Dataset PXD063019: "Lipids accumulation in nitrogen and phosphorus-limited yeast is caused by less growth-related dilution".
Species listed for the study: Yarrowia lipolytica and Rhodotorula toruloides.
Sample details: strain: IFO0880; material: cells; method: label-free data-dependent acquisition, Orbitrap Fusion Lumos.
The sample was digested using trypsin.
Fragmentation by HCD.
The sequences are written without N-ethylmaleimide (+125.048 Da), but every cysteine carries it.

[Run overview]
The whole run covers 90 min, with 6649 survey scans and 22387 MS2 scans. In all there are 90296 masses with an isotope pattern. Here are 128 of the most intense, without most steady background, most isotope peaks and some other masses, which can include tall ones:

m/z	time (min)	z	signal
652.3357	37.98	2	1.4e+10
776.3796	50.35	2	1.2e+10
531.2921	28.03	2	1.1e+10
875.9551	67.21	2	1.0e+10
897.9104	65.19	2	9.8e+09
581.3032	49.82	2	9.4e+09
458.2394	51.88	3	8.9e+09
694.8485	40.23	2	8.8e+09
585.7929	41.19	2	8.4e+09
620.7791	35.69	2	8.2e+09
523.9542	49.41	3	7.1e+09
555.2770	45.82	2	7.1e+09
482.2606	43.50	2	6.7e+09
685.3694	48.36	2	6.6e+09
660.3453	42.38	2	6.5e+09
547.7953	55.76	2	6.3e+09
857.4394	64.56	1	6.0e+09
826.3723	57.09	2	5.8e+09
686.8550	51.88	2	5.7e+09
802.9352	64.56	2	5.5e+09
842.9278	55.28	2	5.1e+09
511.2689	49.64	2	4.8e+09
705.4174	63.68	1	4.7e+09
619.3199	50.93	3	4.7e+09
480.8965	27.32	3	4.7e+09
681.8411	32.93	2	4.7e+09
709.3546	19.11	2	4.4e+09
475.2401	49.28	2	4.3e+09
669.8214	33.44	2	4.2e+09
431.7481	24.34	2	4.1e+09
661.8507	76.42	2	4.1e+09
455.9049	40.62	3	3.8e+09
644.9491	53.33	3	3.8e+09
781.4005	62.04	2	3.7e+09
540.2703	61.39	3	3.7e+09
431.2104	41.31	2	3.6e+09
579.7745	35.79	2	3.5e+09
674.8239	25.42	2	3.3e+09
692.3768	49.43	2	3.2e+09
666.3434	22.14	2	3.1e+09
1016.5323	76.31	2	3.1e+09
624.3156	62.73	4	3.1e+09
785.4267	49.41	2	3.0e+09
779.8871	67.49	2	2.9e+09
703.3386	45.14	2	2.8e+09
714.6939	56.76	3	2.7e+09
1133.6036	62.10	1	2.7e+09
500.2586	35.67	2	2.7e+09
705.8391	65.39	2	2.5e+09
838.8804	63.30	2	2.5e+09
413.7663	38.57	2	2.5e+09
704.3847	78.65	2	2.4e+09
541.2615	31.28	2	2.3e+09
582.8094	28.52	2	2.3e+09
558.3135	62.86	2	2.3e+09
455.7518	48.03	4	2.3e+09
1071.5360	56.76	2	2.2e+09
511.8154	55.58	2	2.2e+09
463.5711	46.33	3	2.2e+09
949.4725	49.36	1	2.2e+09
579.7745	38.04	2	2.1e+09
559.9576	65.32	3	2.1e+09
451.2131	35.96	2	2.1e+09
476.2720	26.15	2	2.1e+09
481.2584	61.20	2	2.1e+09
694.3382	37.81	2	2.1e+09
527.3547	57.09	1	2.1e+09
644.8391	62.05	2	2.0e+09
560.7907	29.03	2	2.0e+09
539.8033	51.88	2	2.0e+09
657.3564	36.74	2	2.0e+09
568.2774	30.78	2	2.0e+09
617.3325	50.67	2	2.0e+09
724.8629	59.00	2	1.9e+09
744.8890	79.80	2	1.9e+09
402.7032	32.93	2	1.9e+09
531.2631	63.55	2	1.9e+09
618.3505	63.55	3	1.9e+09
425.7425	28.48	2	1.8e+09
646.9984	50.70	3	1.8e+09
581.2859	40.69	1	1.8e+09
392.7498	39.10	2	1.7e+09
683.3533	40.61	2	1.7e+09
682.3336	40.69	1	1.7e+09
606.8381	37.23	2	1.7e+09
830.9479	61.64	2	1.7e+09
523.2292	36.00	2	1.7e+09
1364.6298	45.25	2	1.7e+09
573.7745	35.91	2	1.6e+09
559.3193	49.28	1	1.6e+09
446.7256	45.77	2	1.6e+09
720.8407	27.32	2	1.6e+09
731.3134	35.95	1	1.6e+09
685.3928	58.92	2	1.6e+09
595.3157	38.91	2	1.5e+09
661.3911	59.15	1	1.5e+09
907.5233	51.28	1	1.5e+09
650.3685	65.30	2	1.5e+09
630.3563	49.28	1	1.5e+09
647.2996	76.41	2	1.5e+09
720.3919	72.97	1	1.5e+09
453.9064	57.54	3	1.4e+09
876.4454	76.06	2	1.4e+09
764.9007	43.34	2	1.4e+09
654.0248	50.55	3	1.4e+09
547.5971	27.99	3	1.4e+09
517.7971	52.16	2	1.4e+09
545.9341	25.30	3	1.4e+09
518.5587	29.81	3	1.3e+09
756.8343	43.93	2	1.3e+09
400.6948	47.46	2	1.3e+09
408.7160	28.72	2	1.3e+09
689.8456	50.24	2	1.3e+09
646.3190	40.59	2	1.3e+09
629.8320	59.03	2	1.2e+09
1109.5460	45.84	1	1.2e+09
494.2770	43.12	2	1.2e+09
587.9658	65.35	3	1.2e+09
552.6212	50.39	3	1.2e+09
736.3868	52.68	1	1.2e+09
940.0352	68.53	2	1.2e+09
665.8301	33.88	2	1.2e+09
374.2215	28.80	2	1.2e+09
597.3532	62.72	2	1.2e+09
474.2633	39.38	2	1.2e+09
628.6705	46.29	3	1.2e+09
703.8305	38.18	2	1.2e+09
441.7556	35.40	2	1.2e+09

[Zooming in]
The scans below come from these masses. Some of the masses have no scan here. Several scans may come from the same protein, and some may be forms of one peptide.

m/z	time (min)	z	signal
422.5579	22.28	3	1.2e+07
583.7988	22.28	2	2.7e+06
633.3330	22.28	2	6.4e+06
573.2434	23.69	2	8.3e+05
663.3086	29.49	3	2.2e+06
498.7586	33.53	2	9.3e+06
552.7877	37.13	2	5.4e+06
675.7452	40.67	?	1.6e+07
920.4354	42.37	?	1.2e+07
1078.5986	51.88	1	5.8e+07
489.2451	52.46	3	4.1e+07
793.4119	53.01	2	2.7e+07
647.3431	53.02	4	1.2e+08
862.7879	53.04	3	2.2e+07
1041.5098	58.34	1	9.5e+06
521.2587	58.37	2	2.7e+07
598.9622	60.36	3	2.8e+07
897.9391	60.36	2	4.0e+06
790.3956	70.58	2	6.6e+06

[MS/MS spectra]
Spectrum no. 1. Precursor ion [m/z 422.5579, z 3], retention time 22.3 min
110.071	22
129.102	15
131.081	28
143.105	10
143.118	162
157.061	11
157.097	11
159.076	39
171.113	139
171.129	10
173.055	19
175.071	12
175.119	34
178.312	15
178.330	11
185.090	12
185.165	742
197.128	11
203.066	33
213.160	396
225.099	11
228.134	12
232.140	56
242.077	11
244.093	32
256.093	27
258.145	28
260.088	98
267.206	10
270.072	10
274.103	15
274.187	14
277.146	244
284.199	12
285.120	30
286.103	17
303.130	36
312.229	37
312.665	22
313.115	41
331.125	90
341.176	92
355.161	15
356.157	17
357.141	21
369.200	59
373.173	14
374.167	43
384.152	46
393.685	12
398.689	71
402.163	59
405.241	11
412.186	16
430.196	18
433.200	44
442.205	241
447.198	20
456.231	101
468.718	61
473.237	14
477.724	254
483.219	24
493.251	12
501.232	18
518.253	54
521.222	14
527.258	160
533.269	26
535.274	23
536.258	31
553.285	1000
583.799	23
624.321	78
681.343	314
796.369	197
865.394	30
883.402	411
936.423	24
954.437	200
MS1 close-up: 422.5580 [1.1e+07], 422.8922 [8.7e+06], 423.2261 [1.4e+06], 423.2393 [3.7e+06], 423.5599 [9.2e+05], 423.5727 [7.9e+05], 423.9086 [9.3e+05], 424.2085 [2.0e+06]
Fragment ions: y1 +R (175.119), y2 +G (232.140), y3 +H (369.200), y4 +S (456.231), y5 +P (553.285), y5++ (277.146), y6 +A (624.321), y6++ (312.665), y7 +G (681.343), y7++ (341.176), y8 +D (796.369), y8++ (398.689), y9 +S (883.402), y9++ (442.205), y10 +A (954.437), y10++ (477.724), y11++ +V (527.258), y12++ +L (583.799), b2 +VL (213.160), b3 +V (312.229), y5-H2O (535.274), y5-NH3 (536.258), y9-H2O (865.394), y9-H2O++ (433.200), y10-H2O (936.423), y10-H2O++ (468.718), y11-H2O++ (518.253), a2 (185.165), int(AS-CO) (131.081), int(VA-CO) (143.118), int(PS-CO) (157.097), int(AS) (159.076), int(VA) (171.113), int(DG) (173.055), int(SD-CO) (175.071), int(PS) (185.090), int(SD) (203.066), int(SH) (225.099), int(SDG-H2O) (242.077), int(DGA) (244.093), int(ASD-H2O) (256.093), int(VAS) (258.145), int(SDG) (260.088), int(ASD) (274.103), int(LVA) (284.199), int(ASDG) (331.125), int(VASD) (373.173), H immonium (110.071)
Proposed peptide: VLVASDGAPSHGR
ID confidence: high
From: DNA-directed RNA polymerases I and III subunit RPAC1 (FGENESH: predicted gene_13.171, A0A0K3CPU6)

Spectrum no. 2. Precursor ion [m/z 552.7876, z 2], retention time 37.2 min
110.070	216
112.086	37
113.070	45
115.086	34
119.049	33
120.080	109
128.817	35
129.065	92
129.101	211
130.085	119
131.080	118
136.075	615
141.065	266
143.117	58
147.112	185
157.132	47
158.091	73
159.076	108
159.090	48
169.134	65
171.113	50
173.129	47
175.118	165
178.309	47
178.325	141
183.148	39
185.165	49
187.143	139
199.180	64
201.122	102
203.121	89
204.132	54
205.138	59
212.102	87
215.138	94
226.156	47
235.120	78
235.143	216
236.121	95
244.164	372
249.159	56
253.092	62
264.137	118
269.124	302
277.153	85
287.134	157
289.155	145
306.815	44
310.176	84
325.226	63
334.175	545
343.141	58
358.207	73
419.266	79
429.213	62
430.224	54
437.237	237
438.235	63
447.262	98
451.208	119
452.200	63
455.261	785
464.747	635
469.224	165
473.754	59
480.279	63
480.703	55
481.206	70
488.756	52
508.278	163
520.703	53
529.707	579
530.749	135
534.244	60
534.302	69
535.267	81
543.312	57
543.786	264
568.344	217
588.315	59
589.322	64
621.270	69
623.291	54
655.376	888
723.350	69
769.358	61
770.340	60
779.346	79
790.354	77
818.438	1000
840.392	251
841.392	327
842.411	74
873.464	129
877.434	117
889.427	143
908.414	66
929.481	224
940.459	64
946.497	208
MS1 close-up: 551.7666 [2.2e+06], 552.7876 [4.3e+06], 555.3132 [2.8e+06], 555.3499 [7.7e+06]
Fragment ions: y1 +K (147.112), y2 +P (244.164), y3 +N (358.207), y4 +P (455.261), y5 +L (568.344), y6 +S (655.376), y7 +Y (818.438), y8 +Q (946.497), y8++ (473.754), b2 +GT (159.076), b3 +Q (287.134), y1-H2O (129.101), y1-NH3 (130.085), y2-H2O (226.156), y4-NH3 (438.235), y8-H2O++ (464.747), b2-H2O (141.065), b3-H2O (269.124), a2 (131.080), precursor-H2O++ (543.786), int(SL-CO) (173.129), int(SL) (201.122), int(PN) (212.102), Y immonium (136.075)
Proposed peptide: GTQYSLPNPK
ID confidence: high
From: 20S-pre-rRNA D-site endonuclease NOB1 (AAT19DRAFT_13895, A0A2T0AA39)

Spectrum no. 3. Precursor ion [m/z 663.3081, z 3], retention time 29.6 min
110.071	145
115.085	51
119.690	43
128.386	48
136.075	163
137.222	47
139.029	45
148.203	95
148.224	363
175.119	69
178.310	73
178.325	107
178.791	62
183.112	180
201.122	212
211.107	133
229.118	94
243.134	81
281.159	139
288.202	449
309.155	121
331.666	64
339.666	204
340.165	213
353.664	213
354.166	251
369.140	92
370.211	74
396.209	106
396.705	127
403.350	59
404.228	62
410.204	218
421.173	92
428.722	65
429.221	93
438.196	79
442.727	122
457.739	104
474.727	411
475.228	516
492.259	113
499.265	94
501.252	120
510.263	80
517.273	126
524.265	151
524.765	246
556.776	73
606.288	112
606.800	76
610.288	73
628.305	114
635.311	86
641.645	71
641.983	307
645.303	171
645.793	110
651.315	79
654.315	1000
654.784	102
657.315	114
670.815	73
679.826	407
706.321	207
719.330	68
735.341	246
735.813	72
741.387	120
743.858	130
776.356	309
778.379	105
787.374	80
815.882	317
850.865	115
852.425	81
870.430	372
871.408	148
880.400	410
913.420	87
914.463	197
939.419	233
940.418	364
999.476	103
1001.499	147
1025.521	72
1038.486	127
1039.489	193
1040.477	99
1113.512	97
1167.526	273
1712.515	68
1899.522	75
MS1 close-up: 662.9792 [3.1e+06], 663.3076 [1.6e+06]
Fragment ions: y8 (914.463), y8++ (457.739), y9 +S (1001.499), y9++ (501.252), y12++ +GGW (651.315), y13++ +G (679.826), y14++ +Q (743.858), y15++ +S (787.374), y16++ +G (815.882), y17++ +E (880.400), b2 +EV (229.118), y13-H2O++ (670.815), y14-NH3++ (735.341), y15-H2O++ (778.379), y17-H2O++ (871.408), b2-H2O (211.107), a2 (201.122), precursor-H2O+++ (657.315)
Proposed peptide: EVEGSQGGGWSPNAAEREK
ID confidence: fairly high
From: CUE domain-containing protein (AAT19DRAFT_10329, A0A2T0A0F7)

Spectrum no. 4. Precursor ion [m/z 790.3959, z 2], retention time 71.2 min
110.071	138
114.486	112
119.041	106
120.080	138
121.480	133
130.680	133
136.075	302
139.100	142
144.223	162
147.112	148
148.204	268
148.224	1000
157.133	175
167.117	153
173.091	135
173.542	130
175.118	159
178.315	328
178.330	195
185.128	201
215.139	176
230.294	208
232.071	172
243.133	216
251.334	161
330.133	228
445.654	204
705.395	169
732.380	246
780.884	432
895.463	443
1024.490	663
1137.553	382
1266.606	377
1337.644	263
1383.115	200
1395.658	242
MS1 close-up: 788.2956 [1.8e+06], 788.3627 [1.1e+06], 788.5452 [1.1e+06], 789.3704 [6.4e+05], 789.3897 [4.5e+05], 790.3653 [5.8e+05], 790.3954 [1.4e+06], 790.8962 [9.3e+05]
Fragment ions: y1 +R (175.118), y6 (732.380), y8 +EY (1024.490), y10 +EL (1266.606), y11 +E (1395.658), b2 +LA (185.128), b2-H2O (167.117), a2 (157.133), Y immonium (136.075)
Proposed peptide: LAEELEYSELLDR
ID confidence: high
From: BY PROTMAP: gi|472585030|gb|EMS22596.1| oxysterol-binding protein [Rhodosporidium toruloides NP11] gi|647403349|emb|CDR49477.1| RHTO0S27e00518g1_1 [Rhodosporidium toruloides] (FGENESH: predicted gene_6.32, A0A0K3CBX3)

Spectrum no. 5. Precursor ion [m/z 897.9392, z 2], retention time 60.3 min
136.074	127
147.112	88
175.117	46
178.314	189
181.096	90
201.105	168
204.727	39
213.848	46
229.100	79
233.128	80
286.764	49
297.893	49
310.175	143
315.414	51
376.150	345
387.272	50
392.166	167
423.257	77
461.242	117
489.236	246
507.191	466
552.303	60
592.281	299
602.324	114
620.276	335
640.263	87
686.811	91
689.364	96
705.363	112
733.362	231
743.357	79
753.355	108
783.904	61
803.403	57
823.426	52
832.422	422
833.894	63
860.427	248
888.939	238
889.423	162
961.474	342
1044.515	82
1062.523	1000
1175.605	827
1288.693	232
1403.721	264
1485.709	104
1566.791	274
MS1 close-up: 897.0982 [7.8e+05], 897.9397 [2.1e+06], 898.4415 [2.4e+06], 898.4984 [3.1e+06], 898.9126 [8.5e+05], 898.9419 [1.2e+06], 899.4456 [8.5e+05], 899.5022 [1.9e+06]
Fragment ions: y1 +K (147.112), y2 +Y (310.175), y3 +L (423.257), y4 +E (552.303), y5 +H (689.364), y6 +N (803.403), y7 +G (860.427), y8 +T (961.474), y9 +T (1062.523), y10 +I (1175.605), y11 +I (1288.693), y12 +D (1403.721), y13 +Y (1566.791), y13++ (783.904), y14++ +P (832.422), b2 +MP (229.100), b3 +Y (392.166), b4 +D (507.191), b5 +I (620.276), b6 +I (733.362), b12++ (686.811), b13 +L (1485.709), b13++ (743.357), y9-H2O (1044.515), y14-H2O++ (823.426), a2 (201.105), a5 (592.281), a6 (705.363), precursor-H2O++ (888.939), precursor-NH3++ (889.423), int(PYD) (376.150), int(PYDI) (489.236), int(PYDII) (602.324), Y immonium (136.074)
Proposed peptide: MPYDIITTGNHELYK
ID confidence: high
From: BY PROTMAP: gi|472583989|gb|EMS21605.1| 5'-Nucleotidase/apyrase family protein [Rhodosporidium toruloides NP11] gi|647400370|emb|CDR45765.1| RHTO0S11e04478g1_1 [Rhodosporidium toruloides] (FGENESH: predicted gene_3.172, A0A0K3CBF2)

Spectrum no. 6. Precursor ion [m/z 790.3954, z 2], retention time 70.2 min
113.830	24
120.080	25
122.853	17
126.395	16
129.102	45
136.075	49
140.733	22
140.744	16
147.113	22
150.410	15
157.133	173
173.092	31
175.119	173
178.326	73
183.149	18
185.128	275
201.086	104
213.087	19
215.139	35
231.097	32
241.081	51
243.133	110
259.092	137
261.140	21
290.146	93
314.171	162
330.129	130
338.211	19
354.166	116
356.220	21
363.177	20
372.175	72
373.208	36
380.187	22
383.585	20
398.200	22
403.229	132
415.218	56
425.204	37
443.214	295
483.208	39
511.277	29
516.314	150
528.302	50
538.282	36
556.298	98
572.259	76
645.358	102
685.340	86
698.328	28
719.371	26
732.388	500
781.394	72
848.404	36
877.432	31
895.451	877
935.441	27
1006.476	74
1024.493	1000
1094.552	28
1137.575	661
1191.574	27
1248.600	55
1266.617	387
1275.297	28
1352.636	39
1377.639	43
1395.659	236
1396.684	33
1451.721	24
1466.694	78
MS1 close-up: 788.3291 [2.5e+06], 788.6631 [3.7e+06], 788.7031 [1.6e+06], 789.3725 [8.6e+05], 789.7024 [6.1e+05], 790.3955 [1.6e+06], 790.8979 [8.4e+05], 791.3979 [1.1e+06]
The same precursor as scan 4. Shared peaks include scan 4's b2, y1, y6, y8, y10 and y11.
Fragment ions: y1 +R (175.119), y2 +D (290.146), y3 +L (403.229), y4 +L (516.314), y5 +E (645.358), y6 +S (732.388), y7 +Y (895.451), y8 +E (1024.493), y9 +L (1137.575), y10 +E (1266.617), y11 +E (1395.659), y11++ (698.328), y12 +A (1466.694), b2 +LA (185.128), b3 +E (314.171), b4 +E (443.214), b5 +L (556.298), b6 +E (685.340), b7 +Y (848.404), b8 +S (935.441), y7-H2O (877.432), y8-H2O (1006.476), y10-H2O (1248.600), y11-H2O (1377.639), b4-H2O (425.204), b5-H2O (538.282), a2 (157.133), a4 (415.218), a5 (528.302), precursor-H2O++ (781.394), int(AE-CO) (173.092), int(AE) (201.086), int(EL-CO) (215.139), int(EE-CO) (231.097), int(EE-H2O) (241.081), int(EL) (243.133), int(EE) (259.092), int(AEE) (330.129), int(EEL-H2O) (354.166), int(ELL) (356.220), int(EEL) (372.175), Y immonium (136.075)
Proposed peptide: LAEELEYSELLDR
ID confidence: high
From: BY PROTMAP: gi|472585030|gb|EMS22596.1| oxysterol-binding protein [Rhodosporidium toruloides NP11] gi|647403349|emb|CDR49477.1| RHTO0S27e00518g1_1 [Rhodosporidium toruloides] (FGENESH: predicted gene_6.32, A0A0K3CBX3)

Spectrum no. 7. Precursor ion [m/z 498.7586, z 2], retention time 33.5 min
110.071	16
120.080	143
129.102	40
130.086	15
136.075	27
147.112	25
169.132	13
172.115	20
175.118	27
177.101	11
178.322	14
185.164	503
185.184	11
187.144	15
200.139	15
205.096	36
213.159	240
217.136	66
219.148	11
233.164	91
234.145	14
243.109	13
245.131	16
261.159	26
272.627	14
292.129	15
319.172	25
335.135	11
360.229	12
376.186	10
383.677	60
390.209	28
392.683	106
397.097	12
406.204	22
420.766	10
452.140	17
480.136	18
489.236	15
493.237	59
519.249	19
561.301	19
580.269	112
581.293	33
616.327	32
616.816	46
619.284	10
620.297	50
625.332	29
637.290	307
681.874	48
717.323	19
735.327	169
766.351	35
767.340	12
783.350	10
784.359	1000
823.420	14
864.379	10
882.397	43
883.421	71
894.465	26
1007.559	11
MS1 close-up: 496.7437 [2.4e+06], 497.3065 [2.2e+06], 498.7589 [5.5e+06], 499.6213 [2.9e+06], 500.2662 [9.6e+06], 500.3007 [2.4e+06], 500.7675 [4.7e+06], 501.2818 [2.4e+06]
Fragment ions: y1 +R (175.118), y3 +GS (319.172), y4 +S (406.204), y5 +S (493.237), y6 +S (580.269), y7 +G (637.290), y8 +F (784.359), y8++ (392.683), y9 +V (883.421), b2 +LV (213.159), b3 +F (360.229), y7-H2O (619.284), y8-H2O (766.351), y8-NH3 (767.340), y8-H2O++ (383.677), a2 (185.164), int(FG-CO) (177.101), int(FG) (205.096), int(FGS) (292.129), F immonium (120.080)
Proposed peptide: LVFGSSSGSR
ID confidence: high
From: CUE domain-containing protein (AAT19DRAFT_10329, A0A2T0A0F7)
Another precursor seems to contribute: LFDTEGTGR, 2+, precursor 498.24. Ions: b2 (261.159), b3 (376.186), y4 (390.209), y5 (519.249), y6 (620.297), y7 (735.327), y8 (882.397)

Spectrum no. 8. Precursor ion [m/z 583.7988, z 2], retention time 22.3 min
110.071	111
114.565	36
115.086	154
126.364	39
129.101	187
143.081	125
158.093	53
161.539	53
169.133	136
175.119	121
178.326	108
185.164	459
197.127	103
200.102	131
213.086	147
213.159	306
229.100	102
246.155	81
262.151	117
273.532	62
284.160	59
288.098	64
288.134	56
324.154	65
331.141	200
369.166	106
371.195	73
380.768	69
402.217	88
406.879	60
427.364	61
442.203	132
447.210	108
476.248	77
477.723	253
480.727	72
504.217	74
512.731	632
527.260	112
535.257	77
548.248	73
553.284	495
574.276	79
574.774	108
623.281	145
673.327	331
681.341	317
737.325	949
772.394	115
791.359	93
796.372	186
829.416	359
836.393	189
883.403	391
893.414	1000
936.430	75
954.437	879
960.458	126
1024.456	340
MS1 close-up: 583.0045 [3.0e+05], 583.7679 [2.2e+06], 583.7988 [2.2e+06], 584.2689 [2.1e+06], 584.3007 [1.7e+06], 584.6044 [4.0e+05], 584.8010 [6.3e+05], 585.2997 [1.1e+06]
Relative to scan 1, the neutral mass is about 99.07 Da lighter. The two peak together, so the shorter may have broken off the longer in the ion source. Recurring here: that scan's y5, y7, y8, y9, y9++, y10, y10++ and y11++. Shifted by that mass: scan 1's b3 to 213.159 (b2 here).
Fragment ions: y1 +R (175.119), y5 (553.284), y7 +GA (681.341), y8 +D (796.372), y9 +S (883.403), y9++ (442.203), y10 +A (954.437), y10++ (477.723), y11++ +V (527.260), b2 +LV (213.159), y1-NH3 (158.093), y10-H2O (936.430), a2 (185.164), H immonium (110.071)
Proposed peptide: LVASDGAPSHGR
ID confidence: high
From: DNA-directed RNA polymerases I and III subunit RPAC1 (FGENESH: predicted gene_13.171, A0A0K3CPU6)

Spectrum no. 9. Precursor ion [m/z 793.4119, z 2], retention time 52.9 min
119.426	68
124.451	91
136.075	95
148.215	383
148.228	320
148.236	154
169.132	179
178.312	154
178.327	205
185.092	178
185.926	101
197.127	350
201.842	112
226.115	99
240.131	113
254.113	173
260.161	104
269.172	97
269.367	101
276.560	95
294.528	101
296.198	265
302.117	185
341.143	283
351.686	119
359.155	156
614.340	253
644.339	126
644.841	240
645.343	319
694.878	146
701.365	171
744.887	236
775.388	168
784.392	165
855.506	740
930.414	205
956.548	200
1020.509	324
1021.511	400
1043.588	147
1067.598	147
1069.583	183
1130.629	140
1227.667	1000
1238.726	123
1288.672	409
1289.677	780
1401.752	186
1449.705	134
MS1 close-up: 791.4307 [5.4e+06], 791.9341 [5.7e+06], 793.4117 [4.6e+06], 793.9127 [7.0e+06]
Fragment ions: y8 (855.506), y9 +T (956.548), y10 +S (1043.588), y11 +S (1130.629), y12 +P (1227.667), y12++ (614.340), y14 +SS (1401.752), y14++ (701.365), y15++ +S (744.887), b2 +PS (185.092), b4 +SS (359.155), b3-H2O (254.113), b4-H2O (341.143)
Proposed peptide: PSSSPSSTPSTAVRPK
ID confidence: fairly high
From: 20S-pre-rRNA D-site endonuclease NOB1 (AAT19DRAFT_13895, A0A2T0AA39)

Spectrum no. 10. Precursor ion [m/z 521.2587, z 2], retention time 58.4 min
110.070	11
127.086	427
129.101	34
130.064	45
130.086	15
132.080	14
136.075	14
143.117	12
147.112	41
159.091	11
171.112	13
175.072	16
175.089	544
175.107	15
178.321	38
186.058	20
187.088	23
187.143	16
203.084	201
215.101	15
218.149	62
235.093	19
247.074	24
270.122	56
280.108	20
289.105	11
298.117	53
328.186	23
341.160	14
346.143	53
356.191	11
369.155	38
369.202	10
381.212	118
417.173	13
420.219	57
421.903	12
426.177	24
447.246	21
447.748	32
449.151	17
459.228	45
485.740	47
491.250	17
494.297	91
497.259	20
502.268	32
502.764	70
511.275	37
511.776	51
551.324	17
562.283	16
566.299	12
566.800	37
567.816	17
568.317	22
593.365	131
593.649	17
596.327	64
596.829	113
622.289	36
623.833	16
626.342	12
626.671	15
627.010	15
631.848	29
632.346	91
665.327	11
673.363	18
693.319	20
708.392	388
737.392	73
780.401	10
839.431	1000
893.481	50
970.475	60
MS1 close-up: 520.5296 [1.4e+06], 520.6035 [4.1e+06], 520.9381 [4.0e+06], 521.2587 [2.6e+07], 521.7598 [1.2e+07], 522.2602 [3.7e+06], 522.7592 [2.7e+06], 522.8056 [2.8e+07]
Fragment ions: y1 +K (147.112), y2 +A (218.149), y3 +Y (381.212), y4 +L (494.297), y5 +V (593.365), y6 +D (708.392), y7 +M (839.431), y7++ (420.219), y8 +M (970.475), y8++ (485.740), b2 +AM (203.084), b4 +MD (449.151), y1-H2O (129.101), y1-NH3 (130.086), a2 (175.089), int(DV) (215.101), int(MD) (247.074), int(DVL) (328.186), int(MDV) (346.143), int(MDVL) (459.228), int(DVLY) (491.250), Y immonium (136.075)
Proposed peptide: AMMDVLYAK
ID confidence: high
From: RHTO0S05e07206g1_1 (RHTO0S_05e07206g, A0A061B186)

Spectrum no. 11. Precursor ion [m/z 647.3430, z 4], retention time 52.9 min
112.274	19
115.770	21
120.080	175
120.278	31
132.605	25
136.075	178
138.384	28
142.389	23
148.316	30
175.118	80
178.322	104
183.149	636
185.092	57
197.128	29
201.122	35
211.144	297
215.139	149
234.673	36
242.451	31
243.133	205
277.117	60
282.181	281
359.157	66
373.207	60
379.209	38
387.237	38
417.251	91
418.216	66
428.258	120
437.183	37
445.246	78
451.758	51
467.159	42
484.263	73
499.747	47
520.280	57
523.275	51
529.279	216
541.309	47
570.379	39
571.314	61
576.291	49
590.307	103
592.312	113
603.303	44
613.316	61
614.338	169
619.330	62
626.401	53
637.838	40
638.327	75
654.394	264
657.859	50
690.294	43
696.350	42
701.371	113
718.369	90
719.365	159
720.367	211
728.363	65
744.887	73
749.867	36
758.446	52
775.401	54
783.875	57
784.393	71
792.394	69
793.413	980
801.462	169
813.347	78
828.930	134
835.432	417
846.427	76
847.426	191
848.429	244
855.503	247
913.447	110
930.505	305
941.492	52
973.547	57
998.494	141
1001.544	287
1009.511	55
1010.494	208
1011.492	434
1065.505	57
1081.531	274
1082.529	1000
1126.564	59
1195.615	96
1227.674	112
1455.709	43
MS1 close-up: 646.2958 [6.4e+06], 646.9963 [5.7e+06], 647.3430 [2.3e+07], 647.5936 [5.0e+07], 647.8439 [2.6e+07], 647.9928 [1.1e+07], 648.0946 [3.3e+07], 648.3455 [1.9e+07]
Relative to scan 9, the neutral mass is about 1000.53 Da heavier. The two peak together, so the shorter may have broken off the longer in the ion source. The peaks in common include that scan's y8, y12, y12++, y14++ and y15++.
Fragment ions: y5 (570.379), y7 +ST (758.446), y8 +P (855.503), y8++ (428.258), y12 (1227.674), y12++ (614.338), y13++ +S (657.859), y14++ +S (701.371), y15++ +S (744.887), y16++ +P (793.413), y16+++ (529.279), y17++ +A (828.930), b5 (541.309), b6 +L (654.394), b7 +F (801.462), b8 +E (930.505), b9 +A (1001.544), b2-NH3++ (120.080), b14-NH3++ (720.367), a6 (626.401), a9 (973.547), int(PSSS) (359.157)
Proposed peptide: VRDLGLFEAPSSSPSSTPSTAVRPK
ID confidence: high
From: 20S-pre-rRNA D-site endonuclease NOB1 (AAT19DRAFT_13895, A0A2T0AA39)

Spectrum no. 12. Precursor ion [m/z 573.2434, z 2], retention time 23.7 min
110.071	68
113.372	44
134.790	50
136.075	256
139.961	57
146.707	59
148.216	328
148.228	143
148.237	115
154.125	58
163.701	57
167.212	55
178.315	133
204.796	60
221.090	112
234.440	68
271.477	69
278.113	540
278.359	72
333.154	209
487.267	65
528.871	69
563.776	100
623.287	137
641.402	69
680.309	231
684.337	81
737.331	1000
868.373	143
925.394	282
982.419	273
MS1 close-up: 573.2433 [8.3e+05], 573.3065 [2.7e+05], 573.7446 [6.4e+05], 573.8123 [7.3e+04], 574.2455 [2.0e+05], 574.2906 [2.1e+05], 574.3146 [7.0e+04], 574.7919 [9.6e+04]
Fragment ions: y7 (623.287), y8 +G (680.309), y9 +G (737.331), y10 +M (868.373), y11 +G (925.394), y12 +G (982.419), b2 +YG (221.090), b3 +G (278.113), Y immonium (136.075)
Proposed peptide: YGGMGGGGYGGGR
ID confidence: high
From: BY PROTMAP: gi|472583760|gb|EMS21384.1| G2/M transition checkpoint protein Sum2 [Rhodosporidium toruloides NP11] gi|647402178|emb|CDR48458.1| RHTO0S18e00496g1_1 [Rhodosporidium toruloides] (FGENESH: predicted gene_4.111, A0A0K3C9P0)

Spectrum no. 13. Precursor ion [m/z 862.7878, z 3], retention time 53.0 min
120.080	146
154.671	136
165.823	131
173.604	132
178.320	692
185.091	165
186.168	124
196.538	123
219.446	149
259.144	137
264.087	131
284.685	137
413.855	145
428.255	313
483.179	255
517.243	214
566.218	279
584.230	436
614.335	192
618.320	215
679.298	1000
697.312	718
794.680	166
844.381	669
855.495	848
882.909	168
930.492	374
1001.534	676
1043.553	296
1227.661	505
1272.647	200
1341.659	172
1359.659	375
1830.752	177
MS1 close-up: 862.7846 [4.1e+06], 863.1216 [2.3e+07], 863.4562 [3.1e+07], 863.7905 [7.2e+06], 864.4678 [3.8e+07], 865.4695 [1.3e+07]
Same neutral mass as scan 11, in a different charge state and at about the same time. The peaks in common include that scan's b8, b9, y8, y8++, y12 and y12++.
Fragment ions: y8 (855.495), y8++ (428.255), y12 (1227.661), y12++ (614.335), b8 (930.492), b9 +A (1001.534), b12 +PSS (1272.647), b2-NH3++ (120.080), b13-H2O (1341.659)
Proposed peptide: VRDLGLFEAPSSSPSSTPSTAVRPK
ID confidence: low
From: 20S-pre-rRNA D-site endonuclease NOB1 (AAT19DRAFT_13895, A0A2T0AA39), if the peptide is right

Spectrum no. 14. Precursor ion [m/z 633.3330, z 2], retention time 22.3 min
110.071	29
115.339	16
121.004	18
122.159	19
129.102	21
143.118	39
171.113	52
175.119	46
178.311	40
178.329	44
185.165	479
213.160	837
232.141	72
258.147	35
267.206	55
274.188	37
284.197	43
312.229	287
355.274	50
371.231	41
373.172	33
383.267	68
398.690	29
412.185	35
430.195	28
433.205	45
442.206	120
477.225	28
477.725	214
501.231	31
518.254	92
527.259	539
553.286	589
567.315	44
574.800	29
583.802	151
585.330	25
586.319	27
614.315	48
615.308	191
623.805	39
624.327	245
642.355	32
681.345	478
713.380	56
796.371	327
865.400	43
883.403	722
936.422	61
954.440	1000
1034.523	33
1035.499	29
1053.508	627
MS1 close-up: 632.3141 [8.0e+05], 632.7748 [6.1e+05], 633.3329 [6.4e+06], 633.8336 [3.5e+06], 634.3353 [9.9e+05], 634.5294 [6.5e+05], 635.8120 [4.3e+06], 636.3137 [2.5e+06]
The same neutral mass as scan 1, at another charge and at about the same time. Shared peaks include scan 1's y8, y8++, y9, y9++, y10, y10++, y11++ and y12++.
Fragment ions: y1 +R (175.119), y2 +G (232.141), y5 +PSH (553.286), y6 +A (624.327), y7 +G (681.345), y8 +D (796.371), y8++ (398.690), y9 +S (883.403), y9++ (442.206), y10 +A (954.440), y10++ (477.725), y11 +V (1053.508), y11++ (527.259), y12++ +L (583.802), b2 +VL (213.160), b3 +V (312.229), b4 +A (383.267), b6 +SD (585.330), b8 +GA (713.380), b11 +PSH (1034.523), y9-H2O (865.400), y9-H2O++ (433.205), y10-H2O (936.422), y11-H2O (1035.499), y11-H2O++ (518.254), y12-H2O++ (574.800), b6-H2O (567.315), a2 (185.165), a4 (355.274), int(VA-CO) (143.118), int(VA) (171.113), int(VAS) (258.147), int(LVA) (284.197), int(LVAS) (371.231), int(VASD) (373.172), H immonium (110.071)
Proposed peptide: VLVASDGAPSHGR
ID confidence: high
From: DNA-directed RNA polymerases I and III subunit RPAC1 (FGENESH: predicted gene_13.171, A0A0K3CPU6)

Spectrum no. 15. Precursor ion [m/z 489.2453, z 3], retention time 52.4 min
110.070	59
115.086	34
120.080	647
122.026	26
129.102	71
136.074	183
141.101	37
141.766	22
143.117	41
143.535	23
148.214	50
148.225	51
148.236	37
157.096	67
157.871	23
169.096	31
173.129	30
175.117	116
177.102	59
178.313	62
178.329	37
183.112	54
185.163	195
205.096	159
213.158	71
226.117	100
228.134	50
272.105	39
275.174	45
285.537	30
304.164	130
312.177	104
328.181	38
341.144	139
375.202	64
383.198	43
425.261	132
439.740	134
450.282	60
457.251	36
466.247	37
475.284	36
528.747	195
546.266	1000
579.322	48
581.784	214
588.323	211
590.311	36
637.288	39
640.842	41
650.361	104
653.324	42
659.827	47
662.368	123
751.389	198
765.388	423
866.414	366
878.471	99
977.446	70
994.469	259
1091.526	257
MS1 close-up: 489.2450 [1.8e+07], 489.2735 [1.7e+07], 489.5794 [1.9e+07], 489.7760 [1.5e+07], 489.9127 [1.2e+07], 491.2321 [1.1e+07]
Fragment ions: y1 +R (175.117), y2 +H (312.177), y3 +L (425.261), y4 +Y (588.323), y5 +Y (751.389), y6 +D (866.414), y7 +Q (994.469), y8 +P (1091.526), y8++ (546.266), y9++ +A (581.784), y11++ +GV (659.827), b2 +FG (205.096), b3 +V (304.164), b4 +A (375.202), y7-NH3 (977.446), a2 (177.102), int(GV-CO) (129.102), int(AP-CO) (141.101), int(GV) (157.096), int(AP) (169.096), int(PQ) (226.117), int(GVA) (228.134), int(PQD) (341.144), H immonium (110.070), F immonium (120.080), Y immonium (136.074)
Proposed peptide: FGVAPQDYYLHR
ID confidence: high
From: BY PROTMAP: gi|472583989|gb|EMS21605.1| 5'-Nucleotidase/apyrase family protein [Rhodosporidium toruloides NP11] gi|647400370|emb|CDR45765.1| RHTO0S11e04478g1_1 [Rhodosporidium toruloides] (FGENESH: predicted gene_3.172, A0A0K3CBF2)

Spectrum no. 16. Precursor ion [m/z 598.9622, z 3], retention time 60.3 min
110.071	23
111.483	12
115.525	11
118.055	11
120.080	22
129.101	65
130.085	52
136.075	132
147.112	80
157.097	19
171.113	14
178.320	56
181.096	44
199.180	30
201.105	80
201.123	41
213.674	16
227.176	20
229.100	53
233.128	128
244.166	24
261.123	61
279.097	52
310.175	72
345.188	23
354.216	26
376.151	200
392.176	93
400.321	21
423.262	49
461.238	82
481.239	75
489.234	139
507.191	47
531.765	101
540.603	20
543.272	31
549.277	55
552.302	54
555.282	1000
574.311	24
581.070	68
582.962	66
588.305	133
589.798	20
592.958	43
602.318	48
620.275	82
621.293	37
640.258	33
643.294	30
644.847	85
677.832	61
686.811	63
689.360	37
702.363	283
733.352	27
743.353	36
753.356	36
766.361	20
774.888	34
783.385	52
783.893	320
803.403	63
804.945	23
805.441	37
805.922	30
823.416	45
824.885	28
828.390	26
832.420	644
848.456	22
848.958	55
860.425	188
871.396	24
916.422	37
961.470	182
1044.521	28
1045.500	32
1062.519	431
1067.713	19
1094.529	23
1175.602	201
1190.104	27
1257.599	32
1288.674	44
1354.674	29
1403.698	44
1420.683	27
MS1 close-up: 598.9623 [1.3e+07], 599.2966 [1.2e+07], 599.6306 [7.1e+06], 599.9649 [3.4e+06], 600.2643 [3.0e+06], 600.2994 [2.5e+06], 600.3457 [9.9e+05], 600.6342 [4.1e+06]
The same neutral mass as scan 5, at another charge and at about the same time. Shared peaks include that scan's y7, y8, y9, y10, y11, y12, y13++ and y14++.
Fragment ions: y1 +K (147.112), y2 +Y (310.175), y3 +L (423.262), y4 +E (552.302), y5 +H (689.360), y5++ (345.188), y6 +N (803.403), y7 +G (860.425), y8 +T (961.470), y8++ (481.239), y9 +T (1062.519), y9++ (531.765), y10 +I (1175.602), y10++ (588.305), y11 +I (1288.674), y11++ (644.847), y12 +D (1403.698), y12++ (702.363), y13++ +Y (783.893), y14++ +P (832.420), y14+++ (555.282), b2 +MP (229.100), b4 +YD (507.191), b5 +I (620.275), b6 +I (733.352), b12++ (686.811), b13++ +L (743.353), b14++ +Y (824.885), y1-H2O (129.101), y1-NH3 (130.085), y9-NH3 (1045.500), y13-H2O++ (774.888), y14-H2O++ (823.416), a2 (201.105), precursor-H2O+++ (592.958), int(II-CO) (199.180), int(II) (227.176), int(PY-CO) (233.128), int(PY) (261.123), int(YD) (279.097), int(PYD) (376.151), int(PYDI) (489.234), int(PYDII) (602.318), H immonium (110.071), Y immonium (136.075)
Proposed peptide: MPYDIITTGNHELYK
ID confidence: high
From: BY PROTMAP: gi|472583989|gb|EMS21605.1| 5'-Nucleotidase/apyrase family protein [Rhodosporidium toruloides NP11] gi|647400370|emb|CDR45765.1| RHTO0S11e04478g1_1 [Rhodosporidium toruloides] (FGENESH: predicted gene_3.172, A0A0K3CBF2)

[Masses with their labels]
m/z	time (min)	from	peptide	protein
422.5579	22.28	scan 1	VLVASDGAPSHGR	DNA-directed RNA polymerases I and III subunit RPAC1 (A0A0K3CPU6)
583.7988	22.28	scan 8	LVASDGAPSHGR	DNA-directed RNA polymerases I and III subunit RPAC1 (A0A0K3CPU6)
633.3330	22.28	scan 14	VLVASDGAPSHGR	DNA-directed RNA polymerases I and III subunit RPAC1 (A0A0K3CPU6)
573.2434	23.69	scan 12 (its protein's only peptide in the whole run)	YGGMGGGGYGGGR	BY PROTMAP: gi|472583760|gb|EMS21384.1| G2/M transition checkpoint protein Sum2 [Rhodosporidium toruloides NP11] gi|647402178|emb|CDR48458.1| RHTO0S18e00496g1_1 [Rhodosporidium toruloides] (A0A0K3C9P0) (rests on one peptide)
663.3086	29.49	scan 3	EVEGSQGGGWSPNAAEREK	CUE domain-containing protein (A0A2T0A0F7)
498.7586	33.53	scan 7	LVFGSSSGSR	CUE domain-containing protein (A0A2T0A0F7)
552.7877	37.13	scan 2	GTQYSLPNPK	20S-pre-rRNA D-site endonuclease NOB1 (A0A2T0AA39)
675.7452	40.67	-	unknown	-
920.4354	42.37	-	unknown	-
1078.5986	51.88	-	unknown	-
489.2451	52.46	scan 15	FGVAPQDYYLHR	BY PROTMAP: gi|472583989|gb|EMS21605.1| 5'-Nucleotidase/apyrase family protein [Rhodosporidium toruloides NP11] gi|647400370|emb|CDR45765.1| RHTO0S11e04478g1_1 [Rhodosporidium toruloides] (A0A0K3CBF2)
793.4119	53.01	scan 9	PSSSPSSTPSTAVRPK	20S-pre-rRNA D-site endonuclease NOB1 (A0A2T0AA39)
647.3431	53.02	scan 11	VRDLGLFEAPSSSPSSTPSTAVRPK	20S-pre-rRNA D-site endonuclease NOB1 (A0A2T0AA39)
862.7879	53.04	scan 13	VRDLGLFEAPSSSPSSTPSTAVRPK (uncertain)	20S-pre-rRNA D-site endonuclease NOB1 (A0A2T0AA39), if the peptide is right
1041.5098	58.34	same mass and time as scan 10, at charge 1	AMMDVLYAK	RHTO0S05e07206g1_1 (A0A061B186)
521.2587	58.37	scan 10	AMMDVLYAK	RHTO0S05e07206g1_1 (A0A061B186)
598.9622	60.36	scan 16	MPYDIITTGNHELYK	BY PROTMAP: gi|472583989|gb|EMS21605.1| 5'-Nucleotidase/apyrase family protein [Rhodosporidium toruloides NP11] gi|647400370|emb|CDR45765.1| RHTO0S11e04478g1_1 [Rhodosporidium toruloides] (A0A0K3CBF2)
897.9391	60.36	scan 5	MPYDIITTGNHELYK	BY PROTMAP: gi|472583989|gb|EMS21605.1| 5'-Nucleotidase/apyrase family protein [Rhodosporidium toruloides NP11] gi|647400370|emb|CDR45765.1| RHTO0S11e04478g1_1 [Rhodosporidium toruloides] (A0A0K3CBF2)
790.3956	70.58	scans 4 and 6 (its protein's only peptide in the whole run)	LAEELEYSELLDR	BY PROTMAP: gi|472585030|gb|EMS22596.1| oxysterol-binding protein [Rhodosporidium toruloides NP11] gi|647403349|emb|CDR49477.1| RHTO0S27e00518g1_1 [Rhodosporidium toruloides] (A0A0K3CBX3) (rests on one peptide)

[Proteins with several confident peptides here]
- Scans 1, 8 and 14: 2 peptides of DNA-directed RNA polymerases I and III subunit RPAC1 (FGENESH: predicted gene_13.171, A0A0K3CPU6). These scans cover residues 417-429 of its 797 residues.
- Scans 2, 9 and 11: 3 peptides of 20S-pre-rRNA D-site endonuclease NOB1 (AAT19DRAFT_13895, A0A2T0AA39). These scans cover residues 266-290 and 388-397 of its 505 residues. Scan 13 may belong here too.
- Scans 3 and 7: 2 peptides of CUE domain-containing protein (AAT19DRAFT_10329, A0A2T0A0F7). These scans cover residues 50-59 and 174-192 of its 209 residues.
- Scans 5, 15 and 16: 2 peptides of BY PROTMAP: gi|472583989|gb|EMS21605.1| 5'-Nucleotidase/apyrase family protein [Rhodosporidium toruloides NP11] gi|647400370|emb|CDR45765.1| RHTO0S11e04478g1_1 [Rhodosporidium toruloides] (FGENESH: predicted gene_3.172, A0A0K3CBF2). These scans cover residues 142-156 and 379-390 of its 646 residues.